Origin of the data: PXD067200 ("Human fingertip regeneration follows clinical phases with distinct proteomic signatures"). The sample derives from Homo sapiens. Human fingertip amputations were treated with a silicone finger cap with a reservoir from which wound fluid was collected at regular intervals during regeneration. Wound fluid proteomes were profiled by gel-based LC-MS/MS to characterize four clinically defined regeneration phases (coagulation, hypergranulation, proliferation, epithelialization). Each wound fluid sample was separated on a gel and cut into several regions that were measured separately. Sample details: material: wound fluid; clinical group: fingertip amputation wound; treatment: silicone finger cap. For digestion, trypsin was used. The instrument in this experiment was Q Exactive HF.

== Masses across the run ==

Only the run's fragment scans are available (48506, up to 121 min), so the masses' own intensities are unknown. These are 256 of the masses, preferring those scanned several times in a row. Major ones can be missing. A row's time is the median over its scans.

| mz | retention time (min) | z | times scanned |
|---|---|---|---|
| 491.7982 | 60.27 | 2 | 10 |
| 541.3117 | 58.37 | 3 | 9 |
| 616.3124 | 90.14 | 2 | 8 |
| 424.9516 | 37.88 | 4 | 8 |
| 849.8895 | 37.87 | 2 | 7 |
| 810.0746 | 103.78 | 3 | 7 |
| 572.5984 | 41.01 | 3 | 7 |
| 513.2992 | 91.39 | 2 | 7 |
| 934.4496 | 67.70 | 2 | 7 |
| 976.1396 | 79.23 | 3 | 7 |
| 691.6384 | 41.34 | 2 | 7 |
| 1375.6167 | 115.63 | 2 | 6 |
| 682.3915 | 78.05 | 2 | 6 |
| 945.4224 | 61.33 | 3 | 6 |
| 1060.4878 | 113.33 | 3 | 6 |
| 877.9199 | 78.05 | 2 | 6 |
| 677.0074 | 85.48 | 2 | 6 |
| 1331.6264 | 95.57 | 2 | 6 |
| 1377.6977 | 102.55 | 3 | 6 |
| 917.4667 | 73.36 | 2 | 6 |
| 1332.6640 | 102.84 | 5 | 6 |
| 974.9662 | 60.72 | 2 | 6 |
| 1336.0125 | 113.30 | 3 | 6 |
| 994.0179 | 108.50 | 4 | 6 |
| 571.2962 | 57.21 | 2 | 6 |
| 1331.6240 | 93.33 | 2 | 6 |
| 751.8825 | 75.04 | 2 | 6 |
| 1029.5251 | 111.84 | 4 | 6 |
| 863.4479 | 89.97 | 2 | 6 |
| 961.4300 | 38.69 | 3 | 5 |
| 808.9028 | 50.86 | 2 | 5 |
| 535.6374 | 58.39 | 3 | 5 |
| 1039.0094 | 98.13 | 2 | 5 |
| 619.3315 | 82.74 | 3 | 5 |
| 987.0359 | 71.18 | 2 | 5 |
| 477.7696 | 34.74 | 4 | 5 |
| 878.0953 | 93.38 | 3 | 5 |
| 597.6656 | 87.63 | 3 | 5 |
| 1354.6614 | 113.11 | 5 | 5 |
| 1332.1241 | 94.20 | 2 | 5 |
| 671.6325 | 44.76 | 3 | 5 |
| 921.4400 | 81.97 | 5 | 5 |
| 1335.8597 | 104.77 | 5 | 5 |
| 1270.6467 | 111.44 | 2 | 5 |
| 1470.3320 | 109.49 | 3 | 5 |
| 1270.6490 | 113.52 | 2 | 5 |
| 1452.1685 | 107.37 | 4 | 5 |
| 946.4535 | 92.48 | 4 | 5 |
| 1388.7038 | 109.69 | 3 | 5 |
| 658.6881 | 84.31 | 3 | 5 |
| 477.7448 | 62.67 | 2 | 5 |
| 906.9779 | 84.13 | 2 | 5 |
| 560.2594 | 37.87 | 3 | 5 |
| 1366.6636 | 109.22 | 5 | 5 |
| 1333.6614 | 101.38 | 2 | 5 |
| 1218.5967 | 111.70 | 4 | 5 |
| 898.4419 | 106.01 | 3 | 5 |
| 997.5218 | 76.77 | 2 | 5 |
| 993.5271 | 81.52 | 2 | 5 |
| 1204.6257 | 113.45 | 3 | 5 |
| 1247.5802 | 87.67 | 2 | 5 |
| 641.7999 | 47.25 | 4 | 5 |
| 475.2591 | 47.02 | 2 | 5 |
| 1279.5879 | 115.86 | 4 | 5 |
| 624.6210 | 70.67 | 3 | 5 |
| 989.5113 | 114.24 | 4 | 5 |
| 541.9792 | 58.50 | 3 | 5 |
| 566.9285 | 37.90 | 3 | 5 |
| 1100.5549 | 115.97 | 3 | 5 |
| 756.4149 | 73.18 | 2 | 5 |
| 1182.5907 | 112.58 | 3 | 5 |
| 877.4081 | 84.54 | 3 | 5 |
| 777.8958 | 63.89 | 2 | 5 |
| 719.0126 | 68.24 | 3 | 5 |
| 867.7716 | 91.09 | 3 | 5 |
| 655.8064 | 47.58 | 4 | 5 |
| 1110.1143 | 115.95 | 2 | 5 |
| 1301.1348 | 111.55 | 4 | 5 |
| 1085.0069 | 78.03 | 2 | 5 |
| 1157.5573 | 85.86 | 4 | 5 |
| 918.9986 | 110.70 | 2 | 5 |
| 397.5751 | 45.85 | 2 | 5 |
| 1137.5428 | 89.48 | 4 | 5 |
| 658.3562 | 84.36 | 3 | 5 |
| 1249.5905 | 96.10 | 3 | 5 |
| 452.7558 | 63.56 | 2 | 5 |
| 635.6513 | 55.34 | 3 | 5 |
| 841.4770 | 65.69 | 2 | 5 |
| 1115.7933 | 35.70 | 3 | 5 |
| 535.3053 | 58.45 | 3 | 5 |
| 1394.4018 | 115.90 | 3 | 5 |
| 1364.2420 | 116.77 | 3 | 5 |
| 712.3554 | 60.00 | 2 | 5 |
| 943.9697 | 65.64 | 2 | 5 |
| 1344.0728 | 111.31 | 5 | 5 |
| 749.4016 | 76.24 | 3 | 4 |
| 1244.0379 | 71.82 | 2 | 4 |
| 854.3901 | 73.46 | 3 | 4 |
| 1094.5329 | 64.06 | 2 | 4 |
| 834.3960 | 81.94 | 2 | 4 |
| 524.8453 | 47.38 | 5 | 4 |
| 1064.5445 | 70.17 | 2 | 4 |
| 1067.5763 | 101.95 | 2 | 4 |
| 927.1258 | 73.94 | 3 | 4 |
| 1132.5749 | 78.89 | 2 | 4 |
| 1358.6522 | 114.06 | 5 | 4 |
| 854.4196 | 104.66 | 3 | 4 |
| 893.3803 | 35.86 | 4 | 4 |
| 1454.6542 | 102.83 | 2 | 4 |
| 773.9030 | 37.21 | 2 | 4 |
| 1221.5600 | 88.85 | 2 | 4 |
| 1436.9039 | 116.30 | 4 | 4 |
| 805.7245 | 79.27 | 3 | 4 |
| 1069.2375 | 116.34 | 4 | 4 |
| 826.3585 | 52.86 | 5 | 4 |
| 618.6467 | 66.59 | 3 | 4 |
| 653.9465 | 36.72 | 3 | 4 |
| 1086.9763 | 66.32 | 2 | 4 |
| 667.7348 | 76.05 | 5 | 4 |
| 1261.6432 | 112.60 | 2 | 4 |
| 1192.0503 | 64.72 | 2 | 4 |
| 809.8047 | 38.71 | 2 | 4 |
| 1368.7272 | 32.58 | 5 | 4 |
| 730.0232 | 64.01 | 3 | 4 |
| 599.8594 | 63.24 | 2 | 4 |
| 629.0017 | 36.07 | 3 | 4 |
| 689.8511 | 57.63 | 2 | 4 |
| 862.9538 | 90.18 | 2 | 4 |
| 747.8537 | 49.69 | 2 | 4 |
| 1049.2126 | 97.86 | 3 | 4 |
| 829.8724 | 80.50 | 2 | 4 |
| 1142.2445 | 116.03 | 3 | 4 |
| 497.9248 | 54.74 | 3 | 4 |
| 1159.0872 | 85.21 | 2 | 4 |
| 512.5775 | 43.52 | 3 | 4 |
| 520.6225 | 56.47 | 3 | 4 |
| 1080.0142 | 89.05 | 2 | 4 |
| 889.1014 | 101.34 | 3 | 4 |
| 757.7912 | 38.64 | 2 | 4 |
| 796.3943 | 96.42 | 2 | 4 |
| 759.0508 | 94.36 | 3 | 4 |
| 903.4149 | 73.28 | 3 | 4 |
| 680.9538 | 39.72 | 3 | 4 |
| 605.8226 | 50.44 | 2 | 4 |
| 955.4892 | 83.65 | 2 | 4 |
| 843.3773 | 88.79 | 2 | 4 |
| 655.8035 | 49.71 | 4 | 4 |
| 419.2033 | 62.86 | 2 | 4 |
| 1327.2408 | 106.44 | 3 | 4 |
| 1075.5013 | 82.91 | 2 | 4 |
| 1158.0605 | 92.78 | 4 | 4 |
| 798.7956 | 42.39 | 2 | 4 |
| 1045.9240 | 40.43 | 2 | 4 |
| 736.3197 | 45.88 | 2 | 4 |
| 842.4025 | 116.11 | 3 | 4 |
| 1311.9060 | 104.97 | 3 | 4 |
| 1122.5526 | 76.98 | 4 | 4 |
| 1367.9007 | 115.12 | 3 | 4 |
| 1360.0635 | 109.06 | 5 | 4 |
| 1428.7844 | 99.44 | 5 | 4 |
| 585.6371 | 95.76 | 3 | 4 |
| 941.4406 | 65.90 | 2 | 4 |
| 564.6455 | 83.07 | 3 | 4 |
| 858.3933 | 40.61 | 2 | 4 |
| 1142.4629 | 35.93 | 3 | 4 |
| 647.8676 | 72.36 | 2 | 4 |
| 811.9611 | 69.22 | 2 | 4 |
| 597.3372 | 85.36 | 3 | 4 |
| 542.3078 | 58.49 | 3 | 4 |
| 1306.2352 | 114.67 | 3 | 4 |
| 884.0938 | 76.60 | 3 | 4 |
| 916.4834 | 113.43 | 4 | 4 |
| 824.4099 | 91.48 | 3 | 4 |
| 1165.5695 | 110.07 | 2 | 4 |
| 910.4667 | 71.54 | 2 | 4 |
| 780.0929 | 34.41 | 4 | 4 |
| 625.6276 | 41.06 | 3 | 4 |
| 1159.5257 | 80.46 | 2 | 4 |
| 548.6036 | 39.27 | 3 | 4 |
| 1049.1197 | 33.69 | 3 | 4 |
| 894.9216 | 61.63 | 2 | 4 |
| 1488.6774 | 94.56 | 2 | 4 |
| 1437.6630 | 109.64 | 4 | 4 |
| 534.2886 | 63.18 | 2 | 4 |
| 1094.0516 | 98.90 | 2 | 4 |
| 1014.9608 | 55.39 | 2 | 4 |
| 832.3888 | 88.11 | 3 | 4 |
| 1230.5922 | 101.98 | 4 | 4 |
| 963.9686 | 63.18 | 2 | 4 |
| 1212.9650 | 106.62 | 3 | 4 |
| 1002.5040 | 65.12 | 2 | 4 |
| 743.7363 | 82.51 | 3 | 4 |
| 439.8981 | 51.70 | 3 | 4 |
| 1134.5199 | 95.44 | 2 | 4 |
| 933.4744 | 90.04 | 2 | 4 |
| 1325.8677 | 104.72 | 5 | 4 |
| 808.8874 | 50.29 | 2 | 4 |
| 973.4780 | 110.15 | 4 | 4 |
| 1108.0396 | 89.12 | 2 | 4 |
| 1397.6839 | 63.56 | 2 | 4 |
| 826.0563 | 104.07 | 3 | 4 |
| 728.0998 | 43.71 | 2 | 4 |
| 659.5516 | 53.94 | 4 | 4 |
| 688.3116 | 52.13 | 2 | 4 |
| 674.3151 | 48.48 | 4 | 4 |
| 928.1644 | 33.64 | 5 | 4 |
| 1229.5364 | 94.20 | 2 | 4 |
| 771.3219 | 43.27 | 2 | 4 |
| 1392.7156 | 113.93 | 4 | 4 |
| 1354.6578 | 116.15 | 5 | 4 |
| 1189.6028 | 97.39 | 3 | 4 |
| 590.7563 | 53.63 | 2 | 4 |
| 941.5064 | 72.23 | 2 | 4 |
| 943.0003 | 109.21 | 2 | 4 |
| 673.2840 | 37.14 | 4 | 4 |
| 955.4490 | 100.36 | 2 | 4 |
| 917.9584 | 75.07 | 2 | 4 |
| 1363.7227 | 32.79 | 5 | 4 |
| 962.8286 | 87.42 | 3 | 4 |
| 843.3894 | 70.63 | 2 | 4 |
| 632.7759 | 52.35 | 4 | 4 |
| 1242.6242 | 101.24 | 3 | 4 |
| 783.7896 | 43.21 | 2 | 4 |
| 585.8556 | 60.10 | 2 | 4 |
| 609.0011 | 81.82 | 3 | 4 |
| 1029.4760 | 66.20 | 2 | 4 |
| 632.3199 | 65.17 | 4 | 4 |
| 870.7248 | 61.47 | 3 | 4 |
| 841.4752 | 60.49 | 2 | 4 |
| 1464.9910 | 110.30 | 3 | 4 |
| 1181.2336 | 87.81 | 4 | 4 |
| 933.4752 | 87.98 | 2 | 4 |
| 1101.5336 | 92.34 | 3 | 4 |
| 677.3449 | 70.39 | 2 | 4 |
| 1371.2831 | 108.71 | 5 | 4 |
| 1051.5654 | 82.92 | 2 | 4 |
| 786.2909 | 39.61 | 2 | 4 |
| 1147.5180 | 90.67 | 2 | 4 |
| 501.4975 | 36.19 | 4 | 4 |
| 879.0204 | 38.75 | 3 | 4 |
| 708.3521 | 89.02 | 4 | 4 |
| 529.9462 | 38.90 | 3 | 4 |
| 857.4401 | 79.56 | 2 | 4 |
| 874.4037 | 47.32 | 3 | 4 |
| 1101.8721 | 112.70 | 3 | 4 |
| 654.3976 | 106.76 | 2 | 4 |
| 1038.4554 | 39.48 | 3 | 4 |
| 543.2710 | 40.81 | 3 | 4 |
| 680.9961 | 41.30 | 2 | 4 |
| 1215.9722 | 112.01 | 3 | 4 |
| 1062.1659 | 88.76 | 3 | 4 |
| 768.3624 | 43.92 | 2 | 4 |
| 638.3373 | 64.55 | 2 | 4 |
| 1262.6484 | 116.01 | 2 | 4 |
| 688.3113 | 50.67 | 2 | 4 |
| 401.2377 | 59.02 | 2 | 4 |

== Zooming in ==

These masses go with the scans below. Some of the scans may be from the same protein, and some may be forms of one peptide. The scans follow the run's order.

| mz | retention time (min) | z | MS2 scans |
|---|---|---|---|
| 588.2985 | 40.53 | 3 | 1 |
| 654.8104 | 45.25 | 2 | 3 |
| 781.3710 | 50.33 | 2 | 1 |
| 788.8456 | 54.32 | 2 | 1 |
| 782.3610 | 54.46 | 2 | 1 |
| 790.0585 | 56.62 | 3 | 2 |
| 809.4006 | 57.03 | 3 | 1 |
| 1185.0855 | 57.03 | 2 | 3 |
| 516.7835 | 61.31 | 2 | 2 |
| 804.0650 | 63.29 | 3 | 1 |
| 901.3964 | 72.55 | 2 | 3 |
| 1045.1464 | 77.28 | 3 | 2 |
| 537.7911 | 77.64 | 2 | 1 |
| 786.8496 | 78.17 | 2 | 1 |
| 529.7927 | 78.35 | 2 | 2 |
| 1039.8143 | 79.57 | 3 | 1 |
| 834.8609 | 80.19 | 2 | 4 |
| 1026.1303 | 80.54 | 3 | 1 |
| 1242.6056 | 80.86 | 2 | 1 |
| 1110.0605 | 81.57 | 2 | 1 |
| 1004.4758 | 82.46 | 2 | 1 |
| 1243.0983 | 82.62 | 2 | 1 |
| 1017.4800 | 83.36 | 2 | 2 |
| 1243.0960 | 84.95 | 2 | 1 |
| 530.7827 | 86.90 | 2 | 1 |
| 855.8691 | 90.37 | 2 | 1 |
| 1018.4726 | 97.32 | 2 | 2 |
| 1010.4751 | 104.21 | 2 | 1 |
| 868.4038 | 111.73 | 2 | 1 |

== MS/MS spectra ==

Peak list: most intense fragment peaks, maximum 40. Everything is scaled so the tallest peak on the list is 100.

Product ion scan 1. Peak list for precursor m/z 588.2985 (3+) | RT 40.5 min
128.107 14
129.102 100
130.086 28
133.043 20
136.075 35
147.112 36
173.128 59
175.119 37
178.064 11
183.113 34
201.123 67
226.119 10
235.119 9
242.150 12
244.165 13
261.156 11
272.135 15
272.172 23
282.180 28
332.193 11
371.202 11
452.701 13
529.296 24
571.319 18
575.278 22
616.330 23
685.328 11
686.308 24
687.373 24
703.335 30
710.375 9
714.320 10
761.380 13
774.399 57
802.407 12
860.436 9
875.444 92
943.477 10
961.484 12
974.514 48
Labelled peaks: y1 = 147.112 | y2 = 261.156 | y3 = 332.193 | y5 = 575.278 | y6 = 703.335 | y7 = 802.407 | b8 = 860.436 | b9 = 961.484 | y1-H2O = 129.102 | y1-NH3 = 130.086 | y6-H2O = 685.328 | y6-NH3 = 686.308 | b3-NH3 = 282.180 | b9-H2O = 943.477 | Y immonium = 136.075
Hits:
#1 VKAHYGGFTVQNEANK (good, 90%)

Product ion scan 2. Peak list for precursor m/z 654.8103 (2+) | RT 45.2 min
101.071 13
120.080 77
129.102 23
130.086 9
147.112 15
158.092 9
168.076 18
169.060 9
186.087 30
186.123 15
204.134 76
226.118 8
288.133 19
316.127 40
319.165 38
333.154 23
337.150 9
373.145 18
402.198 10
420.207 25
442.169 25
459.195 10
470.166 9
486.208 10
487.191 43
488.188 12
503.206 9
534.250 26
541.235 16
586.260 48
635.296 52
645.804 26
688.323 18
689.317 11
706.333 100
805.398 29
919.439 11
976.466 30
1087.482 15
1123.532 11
Labelled peaks: y1 = 147.112 | y2 = 204.134 | y4 = 420.207 | y5 = 534.250 | y6 = 635.296 | y7 = 706.333 | y8 = 805.398 | y9 = 919.439 | y10 = 976.466 | y11 = 1123.532 | b2 = 186.087 | b3 = 333.154 | y1-H2O = 129.102 | y1-NH3 = 130.086 | y2-H2O = 186.123 | y4-H2O = 402.198 | y7-H2O = 688.323 | b2-H2O = 168.076 | b2-NH3 = 169.060 | b3-NH3 = 316.127 | b4-NH3 = 373.145 | b5-H2O = 486.208 | b5-NH3 = 487.191 | b6-NH3 = 586.260 | b11-H2O = 1087.482 | a1 = 101.071 | a2 = 158.092 | precursor-H2O(2+) = 645.804 | F immonium = 120.080
Hits:
#1 QGFGNVATNTDGK (firm, 99%)

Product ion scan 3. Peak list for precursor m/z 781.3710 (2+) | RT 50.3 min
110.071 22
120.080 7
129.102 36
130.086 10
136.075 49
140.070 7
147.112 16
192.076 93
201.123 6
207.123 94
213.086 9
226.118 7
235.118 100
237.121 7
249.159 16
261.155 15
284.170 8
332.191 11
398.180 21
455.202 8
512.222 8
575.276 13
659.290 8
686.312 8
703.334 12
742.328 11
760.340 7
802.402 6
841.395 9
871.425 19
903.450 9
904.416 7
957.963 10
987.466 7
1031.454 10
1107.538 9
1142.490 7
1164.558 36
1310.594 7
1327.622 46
Relative to scan 1, the neutral mass is about 201.15 Da lighter. Shared peaks include that scan's y1, y2, y3, y5, y6 and y7. Shifted by that mass: that scan's b8 to 659.290 (b6 here), b9 to 760.340 (b7 here).
Labelled peaks: y1 = 147.112 | y2 = 261.155 | y3 = 332.191 | y5 = 575.276 | y6 = 703.334 | y7 = 802.402 | y8 = 903.450 | y10 = 1107.538 | y11 = 1164.558 | y12 = 1327.622 | b2 = 235.118 | b3 = 398.180 | b4 = 455.202 | b5 = 512.222 | b6 = 659.290 | b7 = 760.340 | b9 = 987.466 | y1-H2O = 129.102 | y1-NH3 = 130.086 | y6-NH3 = 686.312 | y12-NH3 = 1310.594 | b7-H2O = 742.328 | b8-H2O = 841.395 | a2 = 207.123 | internal TV = 201.123 | H immonium = 110.071 | F immonium = 120.080 | Y immonium = 136.075
Hits:
#1 [+26.0157]-AHYGGFTVQNEANK (good, 85%)
#2 other (speculative, 15%)

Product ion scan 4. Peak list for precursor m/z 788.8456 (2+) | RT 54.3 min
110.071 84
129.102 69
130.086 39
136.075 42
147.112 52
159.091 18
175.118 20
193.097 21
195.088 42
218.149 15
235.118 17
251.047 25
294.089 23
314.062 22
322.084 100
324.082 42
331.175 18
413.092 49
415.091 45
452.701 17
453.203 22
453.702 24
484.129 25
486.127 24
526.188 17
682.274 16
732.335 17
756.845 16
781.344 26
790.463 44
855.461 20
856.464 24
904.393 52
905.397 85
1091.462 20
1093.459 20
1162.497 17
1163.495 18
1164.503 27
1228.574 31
Labelled peaks: y1 = 147.112 | b2 = 195.088 | b5 = 526.188 | b7 = 682.274 | b8 = 781.344 | y1-H2O = 129.102 | y1-NH3 = 130.086 | y2-H2O = 331.175 | b11-CH4SO = 1164.503 | precursor-CH4SO(2+) = 756.845 | H immonium = 110.071 | W immonium = 159.091
Hits:
#1 HGTDDGVVWM[+15.9949]NW[+15.9949]K (speculative, 30%)
#2 HGTDDGVVW[+15.9949]M[+15.9949]NWK (speculative, 5%)
#3 other (fair, 65%)
These differ only in where the modification sits.

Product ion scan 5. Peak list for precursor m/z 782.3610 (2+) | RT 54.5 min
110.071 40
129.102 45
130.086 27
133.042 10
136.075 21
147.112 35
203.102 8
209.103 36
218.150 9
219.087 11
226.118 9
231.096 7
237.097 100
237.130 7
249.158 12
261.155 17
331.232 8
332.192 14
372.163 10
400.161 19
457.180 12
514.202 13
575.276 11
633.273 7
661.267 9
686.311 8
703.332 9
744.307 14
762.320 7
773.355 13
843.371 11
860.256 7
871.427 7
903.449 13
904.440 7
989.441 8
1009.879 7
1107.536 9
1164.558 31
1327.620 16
Against scan 3, the neutral mass is about 1.98 Da heavier. Recurring here: that scan's y2, y3, y5, y6, y8, y10, y11 and y12. Moved by the same mass: scan 3's b2 to 237.097, b3 to 400.161, b4 to 457.180, b5 to 514.202, b6 to 661.267.
Labelled peaks: y1 = 147.112 | y2 = 261.155 | y3 = 332.192 | y5 = 575.276 | y6 = 703.332 | y8 = 903.449 | y10 = 1107.536 | y11 = 1164.558 | y12 = 1327.620 | b2 = 237.097 | b3 = 400.161 | b4 = 457.180 | b5 = 514.202 | b6 = 661.267 | b7 = 762.320 | b9 = 989.441 | y1-H2O = 129.102 | y1-NH3 = 130.086 | y6-NH3 = 686.311 | b2-H2O = 219.087 | b7-H2O = 744.307 | b8-H2O = 843.371 | a2 = 209.103 | a3 = 372.163 | a6 = 633.273 | precursor-H2O(2+) = 773.355 | H immonium = 110.071 | Y immonium = 136.075
Hits:
#1 [+27.9949]-AHYGGFTVQNEANK (good, 90%)

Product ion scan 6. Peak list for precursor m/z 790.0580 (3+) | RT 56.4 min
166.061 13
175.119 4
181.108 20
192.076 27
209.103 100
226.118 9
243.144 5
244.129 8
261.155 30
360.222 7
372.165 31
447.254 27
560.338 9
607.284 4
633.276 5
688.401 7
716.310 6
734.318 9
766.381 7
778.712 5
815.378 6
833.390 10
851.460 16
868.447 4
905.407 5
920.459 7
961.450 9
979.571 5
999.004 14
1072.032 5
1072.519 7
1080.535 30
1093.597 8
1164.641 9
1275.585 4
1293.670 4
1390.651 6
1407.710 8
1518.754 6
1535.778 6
Labelled peaks: y2 = 261.155 | y3 = 360.222 | y4 = 447.254 | y5 = 560.338 | y6 = 688.401 | y7 = 851.460 | y9 = 1093.597 | y10 = 1164.641 | y11 = 1293.670 | y12 = 1407.710 | y13 = 1535.778 | y15(2+) = 868.447 | y18(2+) = 999.004 | y19(2+) = 1080.535 | y20(3+) = 766.381 | b2 = 209.103 | b3 = 372.165 | b6 = 633.276 | b7 = 734.318 | b8 = 833.390 | b9 = 961.450 | y2-H2O = 243.144 | y2-NH3 = 244.129 | y13-NH3 = 1518.754 | y19-NH3(2+) = 1072.032 | b7-H2O = 716.310 | b8-H2O = 815.378 | a2 = 181.108
Hits:
#1 AHYGGFTVQNEANKYQISVNK (firm, 99%)

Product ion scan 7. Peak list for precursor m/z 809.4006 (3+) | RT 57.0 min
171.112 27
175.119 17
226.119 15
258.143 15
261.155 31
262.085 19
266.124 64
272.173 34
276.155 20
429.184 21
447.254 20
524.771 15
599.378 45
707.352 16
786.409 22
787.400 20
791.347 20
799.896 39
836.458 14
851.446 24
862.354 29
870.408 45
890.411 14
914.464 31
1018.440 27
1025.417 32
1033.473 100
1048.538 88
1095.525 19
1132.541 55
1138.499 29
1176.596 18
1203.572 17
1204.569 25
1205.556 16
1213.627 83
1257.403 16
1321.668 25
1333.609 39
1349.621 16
Labelled peaks: -
Hits: no confident match

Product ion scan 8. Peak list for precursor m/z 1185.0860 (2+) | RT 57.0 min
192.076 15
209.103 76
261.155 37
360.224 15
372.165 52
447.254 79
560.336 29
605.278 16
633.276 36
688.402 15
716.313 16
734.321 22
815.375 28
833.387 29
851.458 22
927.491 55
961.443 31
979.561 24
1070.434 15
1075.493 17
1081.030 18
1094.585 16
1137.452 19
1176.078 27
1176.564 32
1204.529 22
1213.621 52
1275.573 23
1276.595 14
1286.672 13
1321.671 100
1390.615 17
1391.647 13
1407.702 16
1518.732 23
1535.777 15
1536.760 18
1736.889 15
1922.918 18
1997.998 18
Against scan 6, the neutral mass is about 1.01 Da heavier. The peaks in common include that scan's b8, b9, y2, y3, y4, y5, y6 and y7. Shifted by that mass, divided by the ion's charge: scan 6's y9 to 1094.585, y13 to 1536.760, y19(2+) to 1081.030.
Labelled peaks: y2 = 261.155 | y3 = 360.224 | y4 = 447.254 | y5 = 560.336 | y6 = 688.402 | y7 = 851.458 | y8 = 979.561 | y9 = 1094.585 | y13 = 1536.760 | y15 = 1736.889 | y18 = 1997.998 | y19(2+) = 1081.030 | b2 = 209.103 | b3 = 372.165 | b6 = 633.276 | b7 = 734.321 | b8 = 833.387 | b9 = 961.443 | b10 = 1075.493 | b11 = 1204.529 | b12 = 1275.573 | b13 = 1390.615 | b17 = 1922.918 | y13-H2O = 1518.732 | b7-H2O = 716.313 | b8-H2O = 815.375 | a6 = 605.278 | precursor-H2O(2+) = 1176.078 | precursor-NH3(2+) = 1176.564
Hits:
#1 AHYGGFTVQNEAN[+0.9840]KYQISVNK (firm, 99%)

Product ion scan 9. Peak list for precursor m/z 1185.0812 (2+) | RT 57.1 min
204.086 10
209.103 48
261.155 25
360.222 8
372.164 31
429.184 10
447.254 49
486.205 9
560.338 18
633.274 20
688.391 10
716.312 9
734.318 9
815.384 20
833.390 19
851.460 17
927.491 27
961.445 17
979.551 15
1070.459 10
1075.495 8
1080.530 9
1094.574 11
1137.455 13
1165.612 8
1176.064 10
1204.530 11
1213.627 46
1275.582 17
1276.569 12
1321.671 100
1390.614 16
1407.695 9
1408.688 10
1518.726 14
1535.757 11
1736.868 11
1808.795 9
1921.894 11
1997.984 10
The same precursor as scan 8 and at about the same time. Recurring here: scan 8's y4, y5, y6, y7, y8, y9, y15 and y18.
Labelled peaks: y2 = 261.155 | y3 = 360.222 | y4 = 447.254 | y5 = 560.338 | y6 = 688.391 | y7 = 851.460 | y8 = 979.551 | y9 = 1094.574 | y10 = 1165.612 | y12 = 1408.688 | y15 = 1736.868 | y18 = 1997.984 | b2 = 209.103 | b3 = 372.164 | b4 = 429.184 | b5 = 486.205 | b6 = 633.274 | b7 = 734.318 | b8 = 833.390 | b9 = 961.445 | b10 = 1075.495 | b11 = 1204.530 | b12 = 1275.582 | y13-H2O = 1518.726 | b7-H2O = 716.312 | b8-H2O = 815.384 | precursor-H2O(2+) = 1176.064
Hits:
#1 AHYGGFTVQNEAN[+0.9840]KYQISVNK (firm, 98%)

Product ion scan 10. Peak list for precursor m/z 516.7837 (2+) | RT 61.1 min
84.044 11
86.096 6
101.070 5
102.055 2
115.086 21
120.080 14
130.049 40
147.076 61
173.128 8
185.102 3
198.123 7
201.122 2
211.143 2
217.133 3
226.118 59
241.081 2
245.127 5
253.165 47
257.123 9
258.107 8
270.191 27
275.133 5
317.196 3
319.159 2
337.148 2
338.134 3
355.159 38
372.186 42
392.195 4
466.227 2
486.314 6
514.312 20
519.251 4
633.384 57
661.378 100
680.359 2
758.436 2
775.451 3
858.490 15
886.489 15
Labelled peaks: y1 = 147.076 | y2 = 275.133 | y3 = 372.186 | y4 = 519.251 | b2 = 270.191 | b4 = 514.312 | b5 = 661.378 | b6 = 758.436 | b7 = 886.489 | y1-NH3 = 130.049 | y2-H2O = 257.123 | y2-NH3 = 258.107 | y3-NH3 = 355.159 | b2-NH3 = 253.165 | a4 = 486.314 | a5 = 633.384 | a7 = 858.490 | internal PQ-CO = 198.123 | internal PF-CO = 217.133 | internal PQ = 226.118 | internal PF = 245.127 | internal PFF = 392.195 | Q-NH3 immonium = 84.044 | L/I immonium = 86.096 | Q immonium = 101.070 | F immonium = 120.080
Hits:
#1 IRPFFPQQ (firm, 99%)

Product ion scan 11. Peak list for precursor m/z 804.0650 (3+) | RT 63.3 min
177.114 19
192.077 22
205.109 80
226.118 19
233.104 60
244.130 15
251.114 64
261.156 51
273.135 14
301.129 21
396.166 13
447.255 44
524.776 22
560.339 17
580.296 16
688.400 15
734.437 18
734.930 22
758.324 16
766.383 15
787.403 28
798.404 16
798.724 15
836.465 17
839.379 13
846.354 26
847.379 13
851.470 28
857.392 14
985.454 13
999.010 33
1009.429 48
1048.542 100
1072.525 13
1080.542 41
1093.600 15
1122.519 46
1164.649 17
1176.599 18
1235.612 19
Labelled peaks: y2 = 261.156 | y4 = 447.255 | y5 = 560.339 | y6 = 688.400 | y7 = 851.470 | y9 = 1093.600 | y10 = 1164.649 | y18(2+) = 999.010 | y19(2+) = 1080.542 | y20(3+) = 766.383 | b2 = 251.114 | y2-NH3 = 244.130 | b2-H2O = 233.104 | b3-H2O = 396.166 | b7-H2O = 758.324 | b8-H2O = 857.392 | b9-H2O = 985.454 | internal HY-CO = 273.135 | internal HY = 301.129
Hits:
#1 [+42.0106]-AHYGGFTVQNEANKYQISVNK (speculative, 35%)
#2 other (fair, 65%)

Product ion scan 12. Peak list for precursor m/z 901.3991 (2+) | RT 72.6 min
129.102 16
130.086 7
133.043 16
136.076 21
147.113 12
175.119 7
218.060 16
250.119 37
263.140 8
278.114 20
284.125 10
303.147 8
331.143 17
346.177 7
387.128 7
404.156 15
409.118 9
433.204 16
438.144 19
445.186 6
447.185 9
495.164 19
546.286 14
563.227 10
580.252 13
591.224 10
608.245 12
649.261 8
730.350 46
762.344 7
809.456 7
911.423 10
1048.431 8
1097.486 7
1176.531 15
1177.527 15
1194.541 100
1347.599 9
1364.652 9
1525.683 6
Labelled peaks: y1 = 147.113 | y4 = 433.204 | y5 = 546.286 | y7 = 911.423 | y9 = 1097.486 | y10 = 1194.541 | y12 = 1364.652 | b2 = 278.114 | b3 = 438.144 | b4 = 495.164 | b5 = 608.245 | y1-H2O = 129.102 | y1-NH3 = 130.086 | y6-H2O = 730.350 | y10-H2O = 1176.531 | b5-NH3 = 591.224 | a2 = 250.119 | a5 = 580.252 | internal C[+57.0215]G = 218.060 | internal PGE = 284.125 | internal C[+57.0215]GL = 331.143 | internal PGEY = 447.185 | internal PGEYW[+15.9949] = 649.261 | internal PGEYW[+15.9949]L = 762.344 | C(cam) immonium = 133.043 | Y immonium = 136.076 | y10-H2O M+1 = 1177.527
Hits:
#1 NYC[+57.0215]GLPGEYW[+15.9949]LGNDK (fair, 75%)
#2 other (speculative, 25%)

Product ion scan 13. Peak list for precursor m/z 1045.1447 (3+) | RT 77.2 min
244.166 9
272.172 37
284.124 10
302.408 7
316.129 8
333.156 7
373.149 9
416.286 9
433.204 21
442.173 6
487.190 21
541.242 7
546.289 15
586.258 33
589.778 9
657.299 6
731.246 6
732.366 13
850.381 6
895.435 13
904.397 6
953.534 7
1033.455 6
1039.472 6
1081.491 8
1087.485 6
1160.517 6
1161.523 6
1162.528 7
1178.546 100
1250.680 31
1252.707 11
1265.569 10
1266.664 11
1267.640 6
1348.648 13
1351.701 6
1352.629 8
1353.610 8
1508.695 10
Labelled peaks: y4 = 433.204 | y5 = 546.289 | y6 = 732.366 | y7 = 895.435 | y9 = 1081.491 | y9(2+) = 541.242 | y10 = 1178.546 | y10(2+) = 589.778 | y12 = 1348.648 | y13 = 1508.695 | b3 = 333.156 | b12 = 1162.528 | y10-H2O = 1160.517 | y10-NH3 = 1161.523 | b3-NH3 = 316.129 | b4-NH3 = 373.149 | b5-NH3 = 487.190 | b6-NH3 = 586.258 | b7-NH3 = 657.299 | b11-H2O = 1087.485 | precursor-NH3(3+) = 1039.472 | internal PGE = 284.124
Hits:
#1 QGFGNVATNTDGK[+58.0055]NYC[+57.0215]GLPGEYWLGNDK (speculative, 35%)
#2 other (fair, 65%)

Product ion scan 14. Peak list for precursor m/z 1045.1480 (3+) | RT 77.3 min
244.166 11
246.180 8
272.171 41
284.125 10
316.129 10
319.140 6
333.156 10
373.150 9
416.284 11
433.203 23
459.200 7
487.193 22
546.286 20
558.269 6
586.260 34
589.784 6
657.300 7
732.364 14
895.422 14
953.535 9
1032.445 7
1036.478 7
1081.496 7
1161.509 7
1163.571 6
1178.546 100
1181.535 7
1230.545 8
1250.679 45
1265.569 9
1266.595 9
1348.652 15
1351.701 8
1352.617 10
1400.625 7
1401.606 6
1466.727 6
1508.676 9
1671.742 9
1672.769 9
Labelled peaks: y4 = 433.203 | y5 = 546.286 | y6 = 732.364 | y7 = 895.422 | y9 = 1081.496 | y10 = 1178.546 | y10(2+) = 589.784 | y12 = 1348.652 | y13 = 1508.676 | y14 = 1671.742 | y21(2+) = 1230.545 | b3 = 333.156 | y10-NH3 = 1161.509 | b3-NH3 = 316.129 | b4-NH3 = 373.150 | b5-NH3 = 487.193 | b6-NH3 = 586.260 | b7-NH3 = 657.300 | internal PGE = 284.125 | internal FGN = 319.140
Hits:
#1 QGFGNVATNTDGK[+58.0055]NYC[+57.0215]GLPGEYWLGNDK (speculative, 35%)
#2 other (fair, 65%)

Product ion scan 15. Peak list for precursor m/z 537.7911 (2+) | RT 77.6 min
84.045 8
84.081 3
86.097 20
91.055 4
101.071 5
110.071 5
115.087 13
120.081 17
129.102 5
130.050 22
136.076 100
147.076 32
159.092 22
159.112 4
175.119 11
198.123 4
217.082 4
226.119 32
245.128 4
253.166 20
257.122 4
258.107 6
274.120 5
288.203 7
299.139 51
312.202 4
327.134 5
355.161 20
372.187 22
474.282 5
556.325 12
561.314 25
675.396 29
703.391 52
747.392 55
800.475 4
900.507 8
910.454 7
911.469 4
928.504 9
Compared with scan 10, the neutral mass is about 42.01 Da heavier. The peaks in common include scan 10's y1 and y3. Moved by the same mass: that scan's b2 to 312.202, b4 to 556.325, b5 to 703.391, b7 to 928.504.
Labelled peaks: y1 = 147.076 | y3 = 372.187 | b2 = 312.202 | b4 = 556.325 | b5 = 703.391 | b7 = 928.504 | y1-NH3 = 130.050 | y2-H2O = 257.122 | y2-NH3 = 258.107 | y3-NH3 = 355.161 | b7-NH3 = 911.469 | a5 = 675.396 | a7 = 900.507 | Q-NH3 immonium = 84.045 | L/I immonium = 86.097 | Q immonium = 101.071 | F immonium = 120.081
Hits:
#1 [+42.0106]-IRPFFPQQ (fair, 80%)
#2 other (speculative, 20%)

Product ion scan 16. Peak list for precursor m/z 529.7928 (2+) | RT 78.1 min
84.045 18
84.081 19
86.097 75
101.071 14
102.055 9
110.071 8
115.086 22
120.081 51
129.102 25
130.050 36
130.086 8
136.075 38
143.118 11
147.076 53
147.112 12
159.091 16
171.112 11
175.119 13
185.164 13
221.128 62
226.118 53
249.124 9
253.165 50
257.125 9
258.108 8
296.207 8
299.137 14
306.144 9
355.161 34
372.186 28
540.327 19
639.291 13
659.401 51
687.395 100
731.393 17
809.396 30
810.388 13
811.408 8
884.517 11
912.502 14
Relative to scan 10, the neutral mass is about 26.02 Da heavier. The peaks in common include scan 10's y1 and y3. Moved by the same mass: that scan's b2 to 296.207, b4 to 540.327, b5 to 687.395, b7 to 912.502.
Labelled peaks: y1 = 147.076 | y3 = 372.186 | b2 = 296.207 | b4 = 540.327 | b5 = 687.395 | b7 = 912.502 | y1-NH3 = 130.050 | y2-H2O = 257.125 | y2-NH3 = 258.108 | y3-NH3 = 355.161 | a5 = 659.401 | internal PQ = 226.118 | Q-NH3 immonium = 84.045 | L/I immonium = 86.097 | Q immonium = 101.071 | F immonium = 120.081
Hits:
#1 [+26.0157]-IRPFFPQQ (fair, 75%)
#2 other (speculative, 25%)

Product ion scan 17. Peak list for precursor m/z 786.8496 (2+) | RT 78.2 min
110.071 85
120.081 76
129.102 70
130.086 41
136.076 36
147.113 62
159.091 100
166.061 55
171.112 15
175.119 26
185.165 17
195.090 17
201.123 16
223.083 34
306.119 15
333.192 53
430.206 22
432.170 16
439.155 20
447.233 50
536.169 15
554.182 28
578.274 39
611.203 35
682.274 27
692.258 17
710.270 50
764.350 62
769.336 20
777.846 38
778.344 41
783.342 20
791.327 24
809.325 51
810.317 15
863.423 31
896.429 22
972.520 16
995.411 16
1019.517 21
Labelled peaks: y1 = 147.113 | y2 = 333.192 | y3 = 447.233 | y4 = 578.274 | y5 = 764.350 | y6 = 863.423 | y8 = 1019.517 | b1 = 166.061 | b2 = 223.083 | b4 = 439.155 | b5 = 554.182 | b6 = 611.203 | b7 = 710.270 | b9 = 995.411 | y1-H2O = 129.102 | y1-NH3 = 130.086 | y3-NH3 = 430.206 | b3-H2O = 306.119 | b5-H2O = 536.169 | b7-H2O = 692.258 | b8-H2O = 791.327 | a2 = 195.090 | a7 = 682.274 | precursor-H2O(2+) = 777.846 | precursor-NH3(2+) = 778.344 | internal WMN = 432.170 | H immonium = 110.071 | W immonium = 159.091
Hits:
#1 [+27.9949]-HGTDDGVVWMNWK (good, 90%)

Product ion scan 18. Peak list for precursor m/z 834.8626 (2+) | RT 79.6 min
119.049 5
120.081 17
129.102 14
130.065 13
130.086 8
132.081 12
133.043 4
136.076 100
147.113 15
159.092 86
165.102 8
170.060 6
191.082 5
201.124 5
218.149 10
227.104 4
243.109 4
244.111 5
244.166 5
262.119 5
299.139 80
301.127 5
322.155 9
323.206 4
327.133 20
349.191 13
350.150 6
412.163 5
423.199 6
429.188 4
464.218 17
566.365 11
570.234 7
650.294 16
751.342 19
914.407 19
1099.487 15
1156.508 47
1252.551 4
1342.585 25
Labelled peaks: y1 = 147.113 | y2 = 218.149 | y3 = 349.191 | y4 = 464.218 | y5 = 650.294 | y6 = 751.342 | y7 = 914.407 | y9 = 1099.487 | y10 = 1156.508 | y11 = 1342.585 | b2 = 327.133 | b4 = 570.234 | y1-H2O = 129.102 | y1-NH3 = 130.086 | y2-NH3 = 201.124 | a2 = 299.139 | internal GGQ = 243.109 | internal WGG = 301.127 | internal YW-CO = 322.155 | internal YW = 350.150 | internal WGGQ = 429.188 | Y immonium = 136.076 | W immonium = 159.092
Hits:
#1 YYWGGQYTWDMAK (firm, 99%)

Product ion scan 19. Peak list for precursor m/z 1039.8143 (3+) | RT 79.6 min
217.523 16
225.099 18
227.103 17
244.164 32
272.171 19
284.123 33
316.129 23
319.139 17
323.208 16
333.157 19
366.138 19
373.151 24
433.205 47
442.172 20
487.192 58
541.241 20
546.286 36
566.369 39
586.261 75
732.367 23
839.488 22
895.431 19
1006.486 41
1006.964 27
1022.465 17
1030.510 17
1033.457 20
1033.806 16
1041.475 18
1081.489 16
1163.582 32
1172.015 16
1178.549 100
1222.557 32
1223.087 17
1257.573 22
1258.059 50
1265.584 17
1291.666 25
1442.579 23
Labelled peaks: y4 = 433.205 | y5 = 546.286 | y6 = 732.367 | y7 = 895.431 | y9 = 1081.489 | y9(2+) = 541.241 | y10 = 1178.549 | y17(2+) = 1006.964 | y21(2+) = 1222.557 | y22(2+) = 1258.059 | b3 = 333.157 | b3-NH3 = 316.129 | b4-NH3 = 373.151 | b5-NH3 = 487.192 | b6-NH3 = 586.261 | precursor-H2O(3+) = 1033.806 | internal PGE = 284.123 | internal FGN = 319.139
Hits:
#1 QGFGNVATNTDGK[+42.0470]NYC[+57.0215]GLPGEYWLGNDK (speculative, 35%)
#2 other (fair, 65%)

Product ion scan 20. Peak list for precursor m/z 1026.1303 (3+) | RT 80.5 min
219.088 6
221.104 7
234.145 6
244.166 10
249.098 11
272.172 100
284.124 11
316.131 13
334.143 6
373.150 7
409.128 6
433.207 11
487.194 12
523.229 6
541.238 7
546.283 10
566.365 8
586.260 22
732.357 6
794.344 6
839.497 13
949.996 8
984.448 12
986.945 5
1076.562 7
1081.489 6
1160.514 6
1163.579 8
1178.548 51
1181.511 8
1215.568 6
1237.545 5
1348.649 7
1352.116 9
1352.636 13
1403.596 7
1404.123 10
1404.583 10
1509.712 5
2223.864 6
Labelled peaks: y4 = 433.207 | y5 = 546.283 | y6 = 732.357 | y9 = 1081.489 | y10 = 1178.548 | y12 = 1348.649 | y22(2+) = 1237.545 | y10-H2O = 1160.514 | b3-NH3 = 316.131 | b4-NH3 = 373.150 | b5-NH3 = 487.194 | b6-NH3 = 586.260 | internal PGE = 284.124
Hits:
#1 QGFGNVATNTDGKN[+0.9840]YC[+57.0215]GLPGEYWLGNDK (tentative, 45%)
#2 QGFGNVATN[+0.9840]TDGKNYC[+57.0215]GLPGEYWLGNDK (speculative, 30%)
#3 other (speculative, 25%)
These differ only in where the modification sits.

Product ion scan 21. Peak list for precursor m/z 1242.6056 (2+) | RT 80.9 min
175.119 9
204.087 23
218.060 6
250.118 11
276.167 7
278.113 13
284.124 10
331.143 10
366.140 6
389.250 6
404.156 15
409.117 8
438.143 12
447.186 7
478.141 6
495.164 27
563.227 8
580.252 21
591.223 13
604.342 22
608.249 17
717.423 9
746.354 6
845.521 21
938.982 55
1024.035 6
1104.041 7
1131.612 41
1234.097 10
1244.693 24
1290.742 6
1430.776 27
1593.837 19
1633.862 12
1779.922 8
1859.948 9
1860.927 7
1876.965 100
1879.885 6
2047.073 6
Labelled peaks: y1 = 175.119 | y2 = 276.167 | y3 = 389.250 | y5 = 604.342 | y6 = 717.423 | y7 = 845.521 | y10 = 1131.612 | y11 = 1244.693 | y12 = 1430.776 | y13 = 1593.837 | y16 = 1876.965 | y16(2+) = 938.982 | y18 = 2047.073 | y18(2+) = 1024.035 | y19(2+) = 1104.041 | b2 = 278.113 | b3 = 438.143 | b4 = 495.164 | b5 = 608.249 | b4-NH3 = 478.141 | b5-NH3 = 591.223 | a2 = 250.118 | a5 = 580.252 | precursor-NH3(2+) = 1234.097 | internal C[+57.0215]G = 218.060 | internal PGE = 284.124 | internal C[+57.0215]GL = 331.143 | internal PGEY = 447.186 | internal PGEYWL = 746.354
Hits:
#1 NYC[+57.0215]GLPGEYWLGNDKISQLTR (firm, 99%)

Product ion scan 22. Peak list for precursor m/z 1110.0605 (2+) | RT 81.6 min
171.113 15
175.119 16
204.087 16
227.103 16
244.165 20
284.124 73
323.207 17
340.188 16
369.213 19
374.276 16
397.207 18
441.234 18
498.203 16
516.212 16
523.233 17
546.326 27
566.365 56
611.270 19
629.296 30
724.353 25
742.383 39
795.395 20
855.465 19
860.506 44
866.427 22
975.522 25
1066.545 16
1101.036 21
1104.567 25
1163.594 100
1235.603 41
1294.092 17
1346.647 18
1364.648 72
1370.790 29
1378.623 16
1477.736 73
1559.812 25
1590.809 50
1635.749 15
Labelled peaks: y3 = 374.276 | y5 = 546.326 | y7 = 860.506 | y8 = 975.522 | y9 = 1104.567 | y10 = 1235.603 | y11 = 1364.648 | y12 = 1477.736 | y13 = 1590.809 | b5 = 516.212 | b6 = 629.296 | b7 = 742.383 | b8 = 855.465 | y11-H2O = 1346.647 | b5-H2O = 498.203 | precursor-H2O(2+) = 1101.036 | internal PTEL = 441.234
Hits:
#1 MGPTELLIEMEDWKGDKVK (firm, 99%)

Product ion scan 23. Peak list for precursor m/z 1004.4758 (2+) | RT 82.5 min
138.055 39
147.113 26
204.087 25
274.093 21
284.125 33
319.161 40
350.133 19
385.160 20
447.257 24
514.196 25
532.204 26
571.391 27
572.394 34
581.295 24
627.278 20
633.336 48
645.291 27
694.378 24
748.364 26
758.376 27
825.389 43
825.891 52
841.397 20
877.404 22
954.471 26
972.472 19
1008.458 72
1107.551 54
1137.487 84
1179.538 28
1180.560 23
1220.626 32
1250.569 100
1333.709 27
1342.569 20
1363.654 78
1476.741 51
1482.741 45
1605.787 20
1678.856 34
Labelled peaks: y1 = 147.113 | y3 = 319.161 | y4 = 447.257 | y5 = 633.336 | y6 = 748.364 | y7 = 877.404 | y9 = 1137.487 | y10 = 1250.569 | y11 = 1363.654 | y12 = 1476.741 | y13 = 1605.787 | b5 = 532.204 | b6 = 645.291 | b7 = 758.376 | b5-H2O = 514.196 | b6-CH4SO = 581.295 | b6-H2O = 627.278 | b7-CH4SO = 694.378 | precursor-CH4SO(2+) = 972.472
Hits:
#1 M[+15.9949]GPTELLIEMEDWKGDK (firm, 99%)

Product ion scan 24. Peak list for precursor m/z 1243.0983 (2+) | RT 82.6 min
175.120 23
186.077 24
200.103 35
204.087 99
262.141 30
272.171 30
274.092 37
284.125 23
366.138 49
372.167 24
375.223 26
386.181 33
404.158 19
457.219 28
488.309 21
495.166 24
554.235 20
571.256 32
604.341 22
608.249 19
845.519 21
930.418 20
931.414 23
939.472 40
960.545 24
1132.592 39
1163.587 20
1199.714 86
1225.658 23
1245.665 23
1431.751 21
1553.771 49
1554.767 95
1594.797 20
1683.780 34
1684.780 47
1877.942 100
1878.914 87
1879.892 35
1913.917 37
Relative to scan 21, the neutral mass is about 0.99 Da heavier. Shared peaks include that scan's b4, b5, y1, y5 and y7. Shifted by that mass: scan 21's y10 to 1132.592, y11 to 1245.665, y12 to 1431.751, y13 to 1594.797, y16 to 1877.942.
Labelled peaks: y1 = 175.120 | y5 = 604.341 | y7 = 845.519 | y8 = 960.545 | y10 = 1132.592 | y11 = 1245.665 | y12 = 1431.751 | y13 = 1594.797 | y16 = 1877.942 | y16(2+) = 939.472 | b4 = 495.166 | b5 = 608.249 | internal PGE = 284.125
Hits:
#1 NYC[+57.0215]GLPGEYWLGN[+0.9840]DKISQLTR (firm, 98%)

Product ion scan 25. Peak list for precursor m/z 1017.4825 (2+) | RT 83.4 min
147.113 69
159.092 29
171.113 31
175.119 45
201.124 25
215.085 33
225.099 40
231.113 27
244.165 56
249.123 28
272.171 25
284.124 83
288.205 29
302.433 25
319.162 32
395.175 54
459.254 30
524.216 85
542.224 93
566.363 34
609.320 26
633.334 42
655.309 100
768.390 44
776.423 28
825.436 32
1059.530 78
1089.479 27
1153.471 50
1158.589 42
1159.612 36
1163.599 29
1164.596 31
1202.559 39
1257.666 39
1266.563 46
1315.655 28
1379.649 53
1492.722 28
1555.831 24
Relative to scan 23, the neutral mass is about 26.01 Da heavier. Shared peaks include that scan's y1, y3 and y5.
Labelled peaks: y1 = 147.113 | y3 = 319.162 | y5 = 633.334 | y9 = 1153.471 | y10 = 1266.563 | y11 = 1379.649 | y12 = 1492.722 | b2 = 215.085 | b5 = 542.224 | b6 = 655.309 | b7 = 768.390 | y9-CH4SO = 1089.479 | y10-CH4SO = 1202.559 | y11-CH4SO = 1315.655 | b4-H2O = 395.175 | b5-H2O = 524.216 | W immonium = 159.092
Hits:
#1 [+26.0157]-MGPTELLIEM[+15.9949]EDWKGDK (good, 90%)

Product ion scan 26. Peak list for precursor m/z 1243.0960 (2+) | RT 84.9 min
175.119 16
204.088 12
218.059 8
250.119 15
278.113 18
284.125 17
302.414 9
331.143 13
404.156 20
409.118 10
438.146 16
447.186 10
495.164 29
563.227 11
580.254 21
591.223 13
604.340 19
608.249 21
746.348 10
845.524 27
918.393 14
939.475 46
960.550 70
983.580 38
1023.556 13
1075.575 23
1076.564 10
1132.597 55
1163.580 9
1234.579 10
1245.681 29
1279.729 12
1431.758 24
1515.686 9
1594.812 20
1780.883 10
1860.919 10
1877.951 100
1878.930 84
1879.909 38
Same precursor as scan 24, but 2 min later. Shared peaks include that scan's y7, y8, y10, y11, y12, y13, y16 and y16(2+).
Labelled peaks: y1 = 175.119 | y5 = 604.340 | y7 = 845.524 | y8 = 960.550 | y9 = 1075.575 | y10 = 1132.597 | y11 = 1245.681 | y12 = 1431.758 | y13 = 1594.812 | y15 = 1780.883 | y16 = 1877.951 | y16(2+) = 939.475 | b2 = 278.113 | b3 = 438.146 | b4 = 495.164 | b5 = 608.249 | y16-NH3 = 1860.919 | b5-NH3 = 591.223 | a2 = 250.119 | a5 = 580.254 | precursor-NH3(2+) = 1234.579 | internal C[+57.0215]G = 218.059 | internal PGE = 284.125 | internal C[+57.0215]GL = 331.143 | internal PGEY = 447.186 | internal PGEYWL = 746.348
Hits:
#1 NYC[+57.0215]GLPGEYWLGN[+0.9840]DKISQLTR (firm, 99%)

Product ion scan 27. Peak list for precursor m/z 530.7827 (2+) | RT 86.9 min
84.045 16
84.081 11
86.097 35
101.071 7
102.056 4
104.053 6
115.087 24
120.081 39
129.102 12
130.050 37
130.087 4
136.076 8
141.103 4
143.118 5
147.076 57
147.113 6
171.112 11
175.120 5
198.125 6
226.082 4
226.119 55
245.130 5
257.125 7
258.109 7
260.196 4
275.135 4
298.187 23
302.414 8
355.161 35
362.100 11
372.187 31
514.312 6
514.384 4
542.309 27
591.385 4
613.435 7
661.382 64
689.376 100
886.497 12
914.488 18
Relative to scan 10, the neutral mass is about 28.00 Da heavier. The peaks in common include that scan's y1, y2 and y3. Moved by the same mass: that scan's b2 to 298.187, b4 to 542.309, b5 to 689.376, b7 to 914.488.
Labelled peaks: y1 = 147.076 | y2 = 275.135 | y3 = 372.187 | b2 = 298.187 | b4 = 542.309 | b5 = 689.376 | b7 = 914.488 | y1-NH3 = 130.050 | y2-H2O = 257.125 | y2-NH3 = 258.109 | y3-NH3 = 355.161 | a4 = 514.312 | a5 = 661.382 | a7 = 886.497 | internal PQ-CO = 198.125 | internal PQ = 226.119 | internal PF = 245.130 | Q-NH3 immonium = 84.045 | L/I immonium = 86.097 | Q immonium = 101.071 | F immonium = 120.081
Hits:
#1 [+27.9949]-IRPFFPQQ (good, 85%)
#2 other (speculative, 15%)

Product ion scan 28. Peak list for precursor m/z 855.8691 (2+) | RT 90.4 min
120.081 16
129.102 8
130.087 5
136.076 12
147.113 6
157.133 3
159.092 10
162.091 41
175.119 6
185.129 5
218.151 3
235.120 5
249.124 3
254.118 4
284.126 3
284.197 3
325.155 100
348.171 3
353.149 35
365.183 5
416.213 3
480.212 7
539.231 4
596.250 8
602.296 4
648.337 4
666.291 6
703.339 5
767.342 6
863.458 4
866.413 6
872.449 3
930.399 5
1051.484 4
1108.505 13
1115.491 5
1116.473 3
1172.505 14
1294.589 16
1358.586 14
Labelled peaks: y1 = 147.113 | y2 = 218.151 | y3 = 365.183 | y4 = 480.212 | y5 = 666.291 | y6 = 767.342 | y7 = 930.399 | y9 = 1115.491 | y10 = 1172.505 | y11 = 1358.586 | b2 = 353.149 | b3 = 539.231 | b4 = 596.250 | y1-H2O = 129.102 | y1-NH3 = 130.087 | y4-CH4SO = 416.213 | y5-CH4SO = 602.296 | y6-CH4SO = 703.339 | y9-CH4SO = 1051.484 | y10-CH4SO = 1108.505 | y11-CH4SO = 1294.589 | a1 = 162.091 | a2 = 325.155 | Y immonium = 136.076 | W immonium = 159.092
Hits:
#1 [+26.0157]-YYWGGQYTWDM[+15.9949]AK (good, 85%)
#2 other (speculative, 15%)

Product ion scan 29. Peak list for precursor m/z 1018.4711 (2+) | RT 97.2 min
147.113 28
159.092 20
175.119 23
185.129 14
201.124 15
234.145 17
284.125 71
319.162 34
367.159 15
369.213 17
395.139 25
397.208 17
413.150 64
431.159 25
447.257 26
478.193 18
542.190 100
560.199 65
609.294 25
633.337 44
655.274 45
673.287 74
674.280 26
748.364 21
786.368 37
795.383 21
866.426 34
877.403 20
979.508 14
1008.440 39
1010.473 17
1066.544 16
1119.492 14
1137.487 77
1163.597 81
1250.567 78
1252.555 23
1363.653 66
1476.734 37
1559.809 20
Relative to scan 23, the neutral mass is about 27.99 Da heavier. The peaks in common include that scan's y4, y5, y6, y7, y9, y10, y11 and y12. Shifted by that mass: that scan's b5 to 560.199, b6 to 673.287, b7 to 786.368.
Labelled peaks: y1 = 147.113 | y3 = 319.162 | y4 = 447.257 | y5 = 633.337 | y6 = 748.364 | y7 = 877.403 | y8 = 1008.440 | y9 = 1137.487 | y10 = 1250.567 | y11 = 1363.653 | y12 = 1476.734 | b4 = 431.159 | b5 = 560.199 | b6 = 673.287 | b7 = 786.368 | y9-H2O = 1119.492 | b4-CH4SO = 367.159 | b4-H2O = 413.150 | b5-H2O = 542.190 | b6-H2O = 655.274 | b9-H2O = 1010.473 | W immonium = 159.092
Hits:
#1 [+27.9949]-M[+15.9949]GPTELLIEMEDWKGDK (fair, 75%)
#2 M[+15.9949]GPT[+27.9949]ELLIEMEDWKGDK (speculative, 5%)
#3 [+27.9949]-MGP[+15.9949]TELLIEMEDWKGDK (speculative, 5%)
These differ only in where the modification sits.

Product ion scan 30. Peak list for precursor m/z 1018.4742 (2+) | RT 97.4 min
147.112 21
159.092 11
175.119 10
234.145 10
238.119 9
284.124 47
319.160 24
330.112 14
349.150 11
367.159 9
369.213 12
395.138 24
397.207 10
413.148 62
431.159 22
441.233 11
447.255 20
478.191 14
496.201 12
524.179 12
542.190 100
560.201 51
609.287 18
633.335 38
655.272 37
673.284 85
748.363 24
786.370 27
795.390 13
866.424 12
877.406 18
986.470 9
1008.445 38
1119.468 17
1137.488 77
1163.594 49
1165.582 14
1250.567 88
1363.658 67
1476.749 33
Compared with scan 23, this peptide measures about 28.00 Da heavier. The peaks in common include scan 23's y4, y5, y6, y7, y9, y10, y11 and y12. Moved by the same mass: that scan's b5 to 560.201, b6 to 673.284, b7 to 786.370.
Labelled peaks: y1 = 147.112 | y3 = 319.160 | y4 = 447.255 | y5 = 633.335 | y6 = 748.363 | y7 = 877.406 | y8 = 1008.445 | y9 = 1137.488 | y10 = 1250.567 | y11 = 1363.658 | y12 = 1476.749 | b3 = 330.112 | b4 = 431.159 | b5 = 560.201 | b6 = 673.284 | b7 = 786.370 | y9-H2O = 1119.468 | b4-CH4SO = 367.159 | b4-H2O = 413.148 | b5-CH4SO = 496.201 | b5-H2O = 542.190 | b6-CH4SO = 609.287 | b6-H2O = 655.272 | precursor-CH4SO(2+) = 986.470 | internal PTEL = 441.233 | W immonium = 159.092
Hits:
#1 [+27.9949]-M[+15.9949]GPTELLIEMEDWKGDK (fair, 80%)
#2 [+27.9949]-MGP[+15.9949]TELLIEMEDWKGDK (speculative, 5%)
These differ only in where the modification sits.

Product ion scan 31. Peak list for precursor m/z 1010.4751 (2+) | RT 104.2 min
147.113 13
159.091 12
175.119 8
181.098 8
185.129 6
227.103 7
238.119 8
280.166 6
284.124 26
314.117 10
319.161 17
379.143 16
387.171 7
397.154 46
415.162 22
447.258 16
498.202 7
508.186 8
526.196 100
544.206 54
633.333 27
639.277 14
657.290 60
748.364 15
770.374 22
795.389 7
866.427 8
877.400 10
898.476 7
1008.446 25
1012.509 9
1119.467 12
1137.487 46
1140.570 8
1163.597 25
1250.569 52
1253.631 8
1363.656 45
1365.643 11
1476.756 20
Relative to scan 23, the neutral mass is about 12.00 Da heavier. Recurring here: scan 23's y3, y4, y5, y6, y7, y9, y10 and y11. Shifted by that mass: scan 23's b5 to 544.206, b6 to 657.290, b7 to 770.374.
Labelled peaks: y1 = 147.113 | y3 = 319.161 | y4 = 447.258 | y5 = 633.333 | y6 = 748.364 | y7 = 877.400 | y8 = 1008.446 | y9 = 1137.487 | y10 = 1250.569 | y11 = 1363.656 | b3 = 314.117 | b4 = 415.162 | b5 = 544.206 | b6 = 657.290 | b7 = 770.374 | b9 = 1012.509 | y9-H2O = 1119.467 | b4-H2O = 397.154 | b5-H2O = 526.196 | b6-H2O = 639.277 | a4 = 387.171 | W immonium = 159.091
Hits:
#1 [+27.9949]-MGPTELLIEMEDWKGDK (good, 90%)

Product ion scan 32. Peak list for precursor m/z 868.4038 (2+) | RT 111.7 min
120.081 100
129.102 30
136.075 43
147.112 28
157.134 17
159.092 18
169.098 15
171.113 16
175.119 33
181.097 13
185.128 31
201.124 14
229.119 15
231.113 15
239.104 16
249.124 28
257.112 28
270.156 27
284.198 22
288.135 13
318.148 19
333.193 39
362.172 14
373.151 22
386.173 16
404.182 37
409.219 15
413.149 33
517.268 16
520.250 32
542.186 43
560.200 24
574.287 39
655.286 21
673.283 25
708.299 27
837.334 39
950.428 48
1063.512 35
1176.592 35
Labelled peaks: y1 = 147.112 | y2 = 333.193 | y5 = 708.299 | y6 = 837.334 | y7 = 950.428 | y8 = 1063.512 | y9 = 1176.592 | b5 = 560.200 | b6 = 673.283 | y1-H2O = 129.102 | b4-H2O = 413.149 | b5-H2O = 542.186 | W immonium = 159.092
Hits:
#1 [+27.9949]-M[+15.9949]GPTELLIEMEDWK (tentative, 60%)
#2 M[+15.9949]GPT[+27.9949]ELLIEMEDWK (speculative, 10%)
#3 [+27.9949]-MGP[+15.9949]TELLIEMEDWK (speculative, 10%)
#4 other (speculative, 20%)
These differ only in where the modification sits.

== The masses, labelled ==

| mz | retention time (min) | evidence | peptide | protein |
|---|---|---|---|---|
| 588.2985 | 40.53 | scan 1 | VKAHYGGFTVQNEANK | FGB |
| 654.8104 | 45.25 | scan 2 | QGFGNVATNTDGK | FGB |
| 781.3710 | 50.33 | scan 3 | [+26.0157]-AHYGGFTVQNEANK | FGB |
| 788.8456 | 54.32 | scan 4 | HGTDDGVVWM[+15.9949]NW[+15.9949]K (only a guess) | FGB, if the peptide is right |
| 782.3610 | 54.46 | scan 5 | [+27.9949]-AHYGGFTVQNEANK | FGB |
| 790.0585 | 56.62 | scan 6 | AHYGGFTVQNEANKYQISVNK | FGB |
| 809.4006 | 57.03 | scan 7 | not assigned | - |
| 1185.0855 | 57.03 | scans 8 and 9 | AHYGGFTVQNEAN[+0.9840]KYQISVNK | FGB |
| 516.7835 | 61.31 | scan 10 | IRPFFPQQ | FGB |
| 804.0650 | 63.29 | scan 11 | [+42.0106]-AHYGGFTVQNEANKYQISVNK (only a guess) | FGB, if the peptide is right |
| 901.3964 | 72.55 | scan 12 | NYC[+57.0215]GLPGEYW[+15.9949]LGNDK (uncertain) | FGB, if the peptide is right |
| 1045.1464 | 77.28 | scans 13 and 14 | QGFGNVATNTDGK[+58.0055]NYC[+57.0215]GLPGEYWLGNDK (only a guess) | FGB, if the peptide is right |
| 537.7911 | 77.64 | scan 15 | [+42.0106]-IRPFFPQQ (uncertain) | FGB, if the peptide is right |
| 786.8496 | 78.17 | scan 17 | [+27.9949]-HGTDDGVVWMNWK | FGB |
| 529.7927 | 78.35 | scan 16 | [+26.0157]-IRPFFPQQ (uncertain) | FGB, if the peptide is right |
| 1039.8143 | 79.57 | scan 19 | QGFGNVATNTDGK[+42.0470]NYC[+57.0215]GLPGEYWLGNDK (only a guess) | FGB, if the peptide is right |
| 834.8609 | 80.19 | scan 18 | YYWGGQYTWDMAK | FGB |
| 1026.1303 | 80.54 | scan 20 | QGFGNVATNTDGKN[+0.9840]YC[+57.0215]GLPGEYWLGNDK (only a guess) | FGB, if the peptide is right |
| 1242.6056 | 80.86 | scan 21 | NYC[+57.0215]GLPGEYWLGNDKISQLTR | FGB |
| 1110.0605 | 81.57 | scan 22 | MGPTELLIEMEDWKGDKVK | FGB |
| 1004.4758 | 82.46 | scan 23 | M[+15.9949]GPTELLIEMEDWKGDK | FGB |
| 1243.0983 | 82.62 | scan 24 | NYC[+57.0215]GLPGEYWLGN[+0.9840]DKISQLTR | FGB |
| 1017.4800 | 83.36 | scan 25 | [+26.0157]-MGPTELLIEM[+15.9949]EDWKGDK | FGB |
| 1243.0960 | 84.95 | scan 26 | NYC[+57.0215]GLPGEYWLGN[+0.9840]DKISQLTR | FGB |
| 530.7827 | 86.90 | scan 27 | [+27.9949]-IRPFFPQQ | FGB |
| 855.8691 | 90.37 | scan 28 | [+26.0157]-YYWGGQYTWDM[+15.9949]AK | FGB |
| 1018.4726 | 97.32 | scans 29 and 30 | [+27.9949]-M[+15.9949]GPTELLIEMEDWKGDK (site uncertain) | FGB |
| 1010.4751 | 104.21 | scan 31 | [+27.9949]-MGPTELLIEMEDWKGDK | FGB |
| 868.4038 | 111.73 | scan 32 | [+27.9949]-M[+15.9949]GPTELLIEMEDWK (site uncertain) | FGB |

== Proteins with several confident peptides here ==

- Scans 1, 2, 3, 5, 6, 8, 9, 10, 17, 18, 21, 22, 23, 24, 25, 26, 27, 28, 29, 30, 31 and 32: 11 peptides of Fibrinogen beta chain (FGB, P02675). These scans cover residues 301-374, 446-471 and 484-491 of its 491 residues. Scans 4, 11, 12, 13, 14, 15, 16, 19 and 20 may belong here too.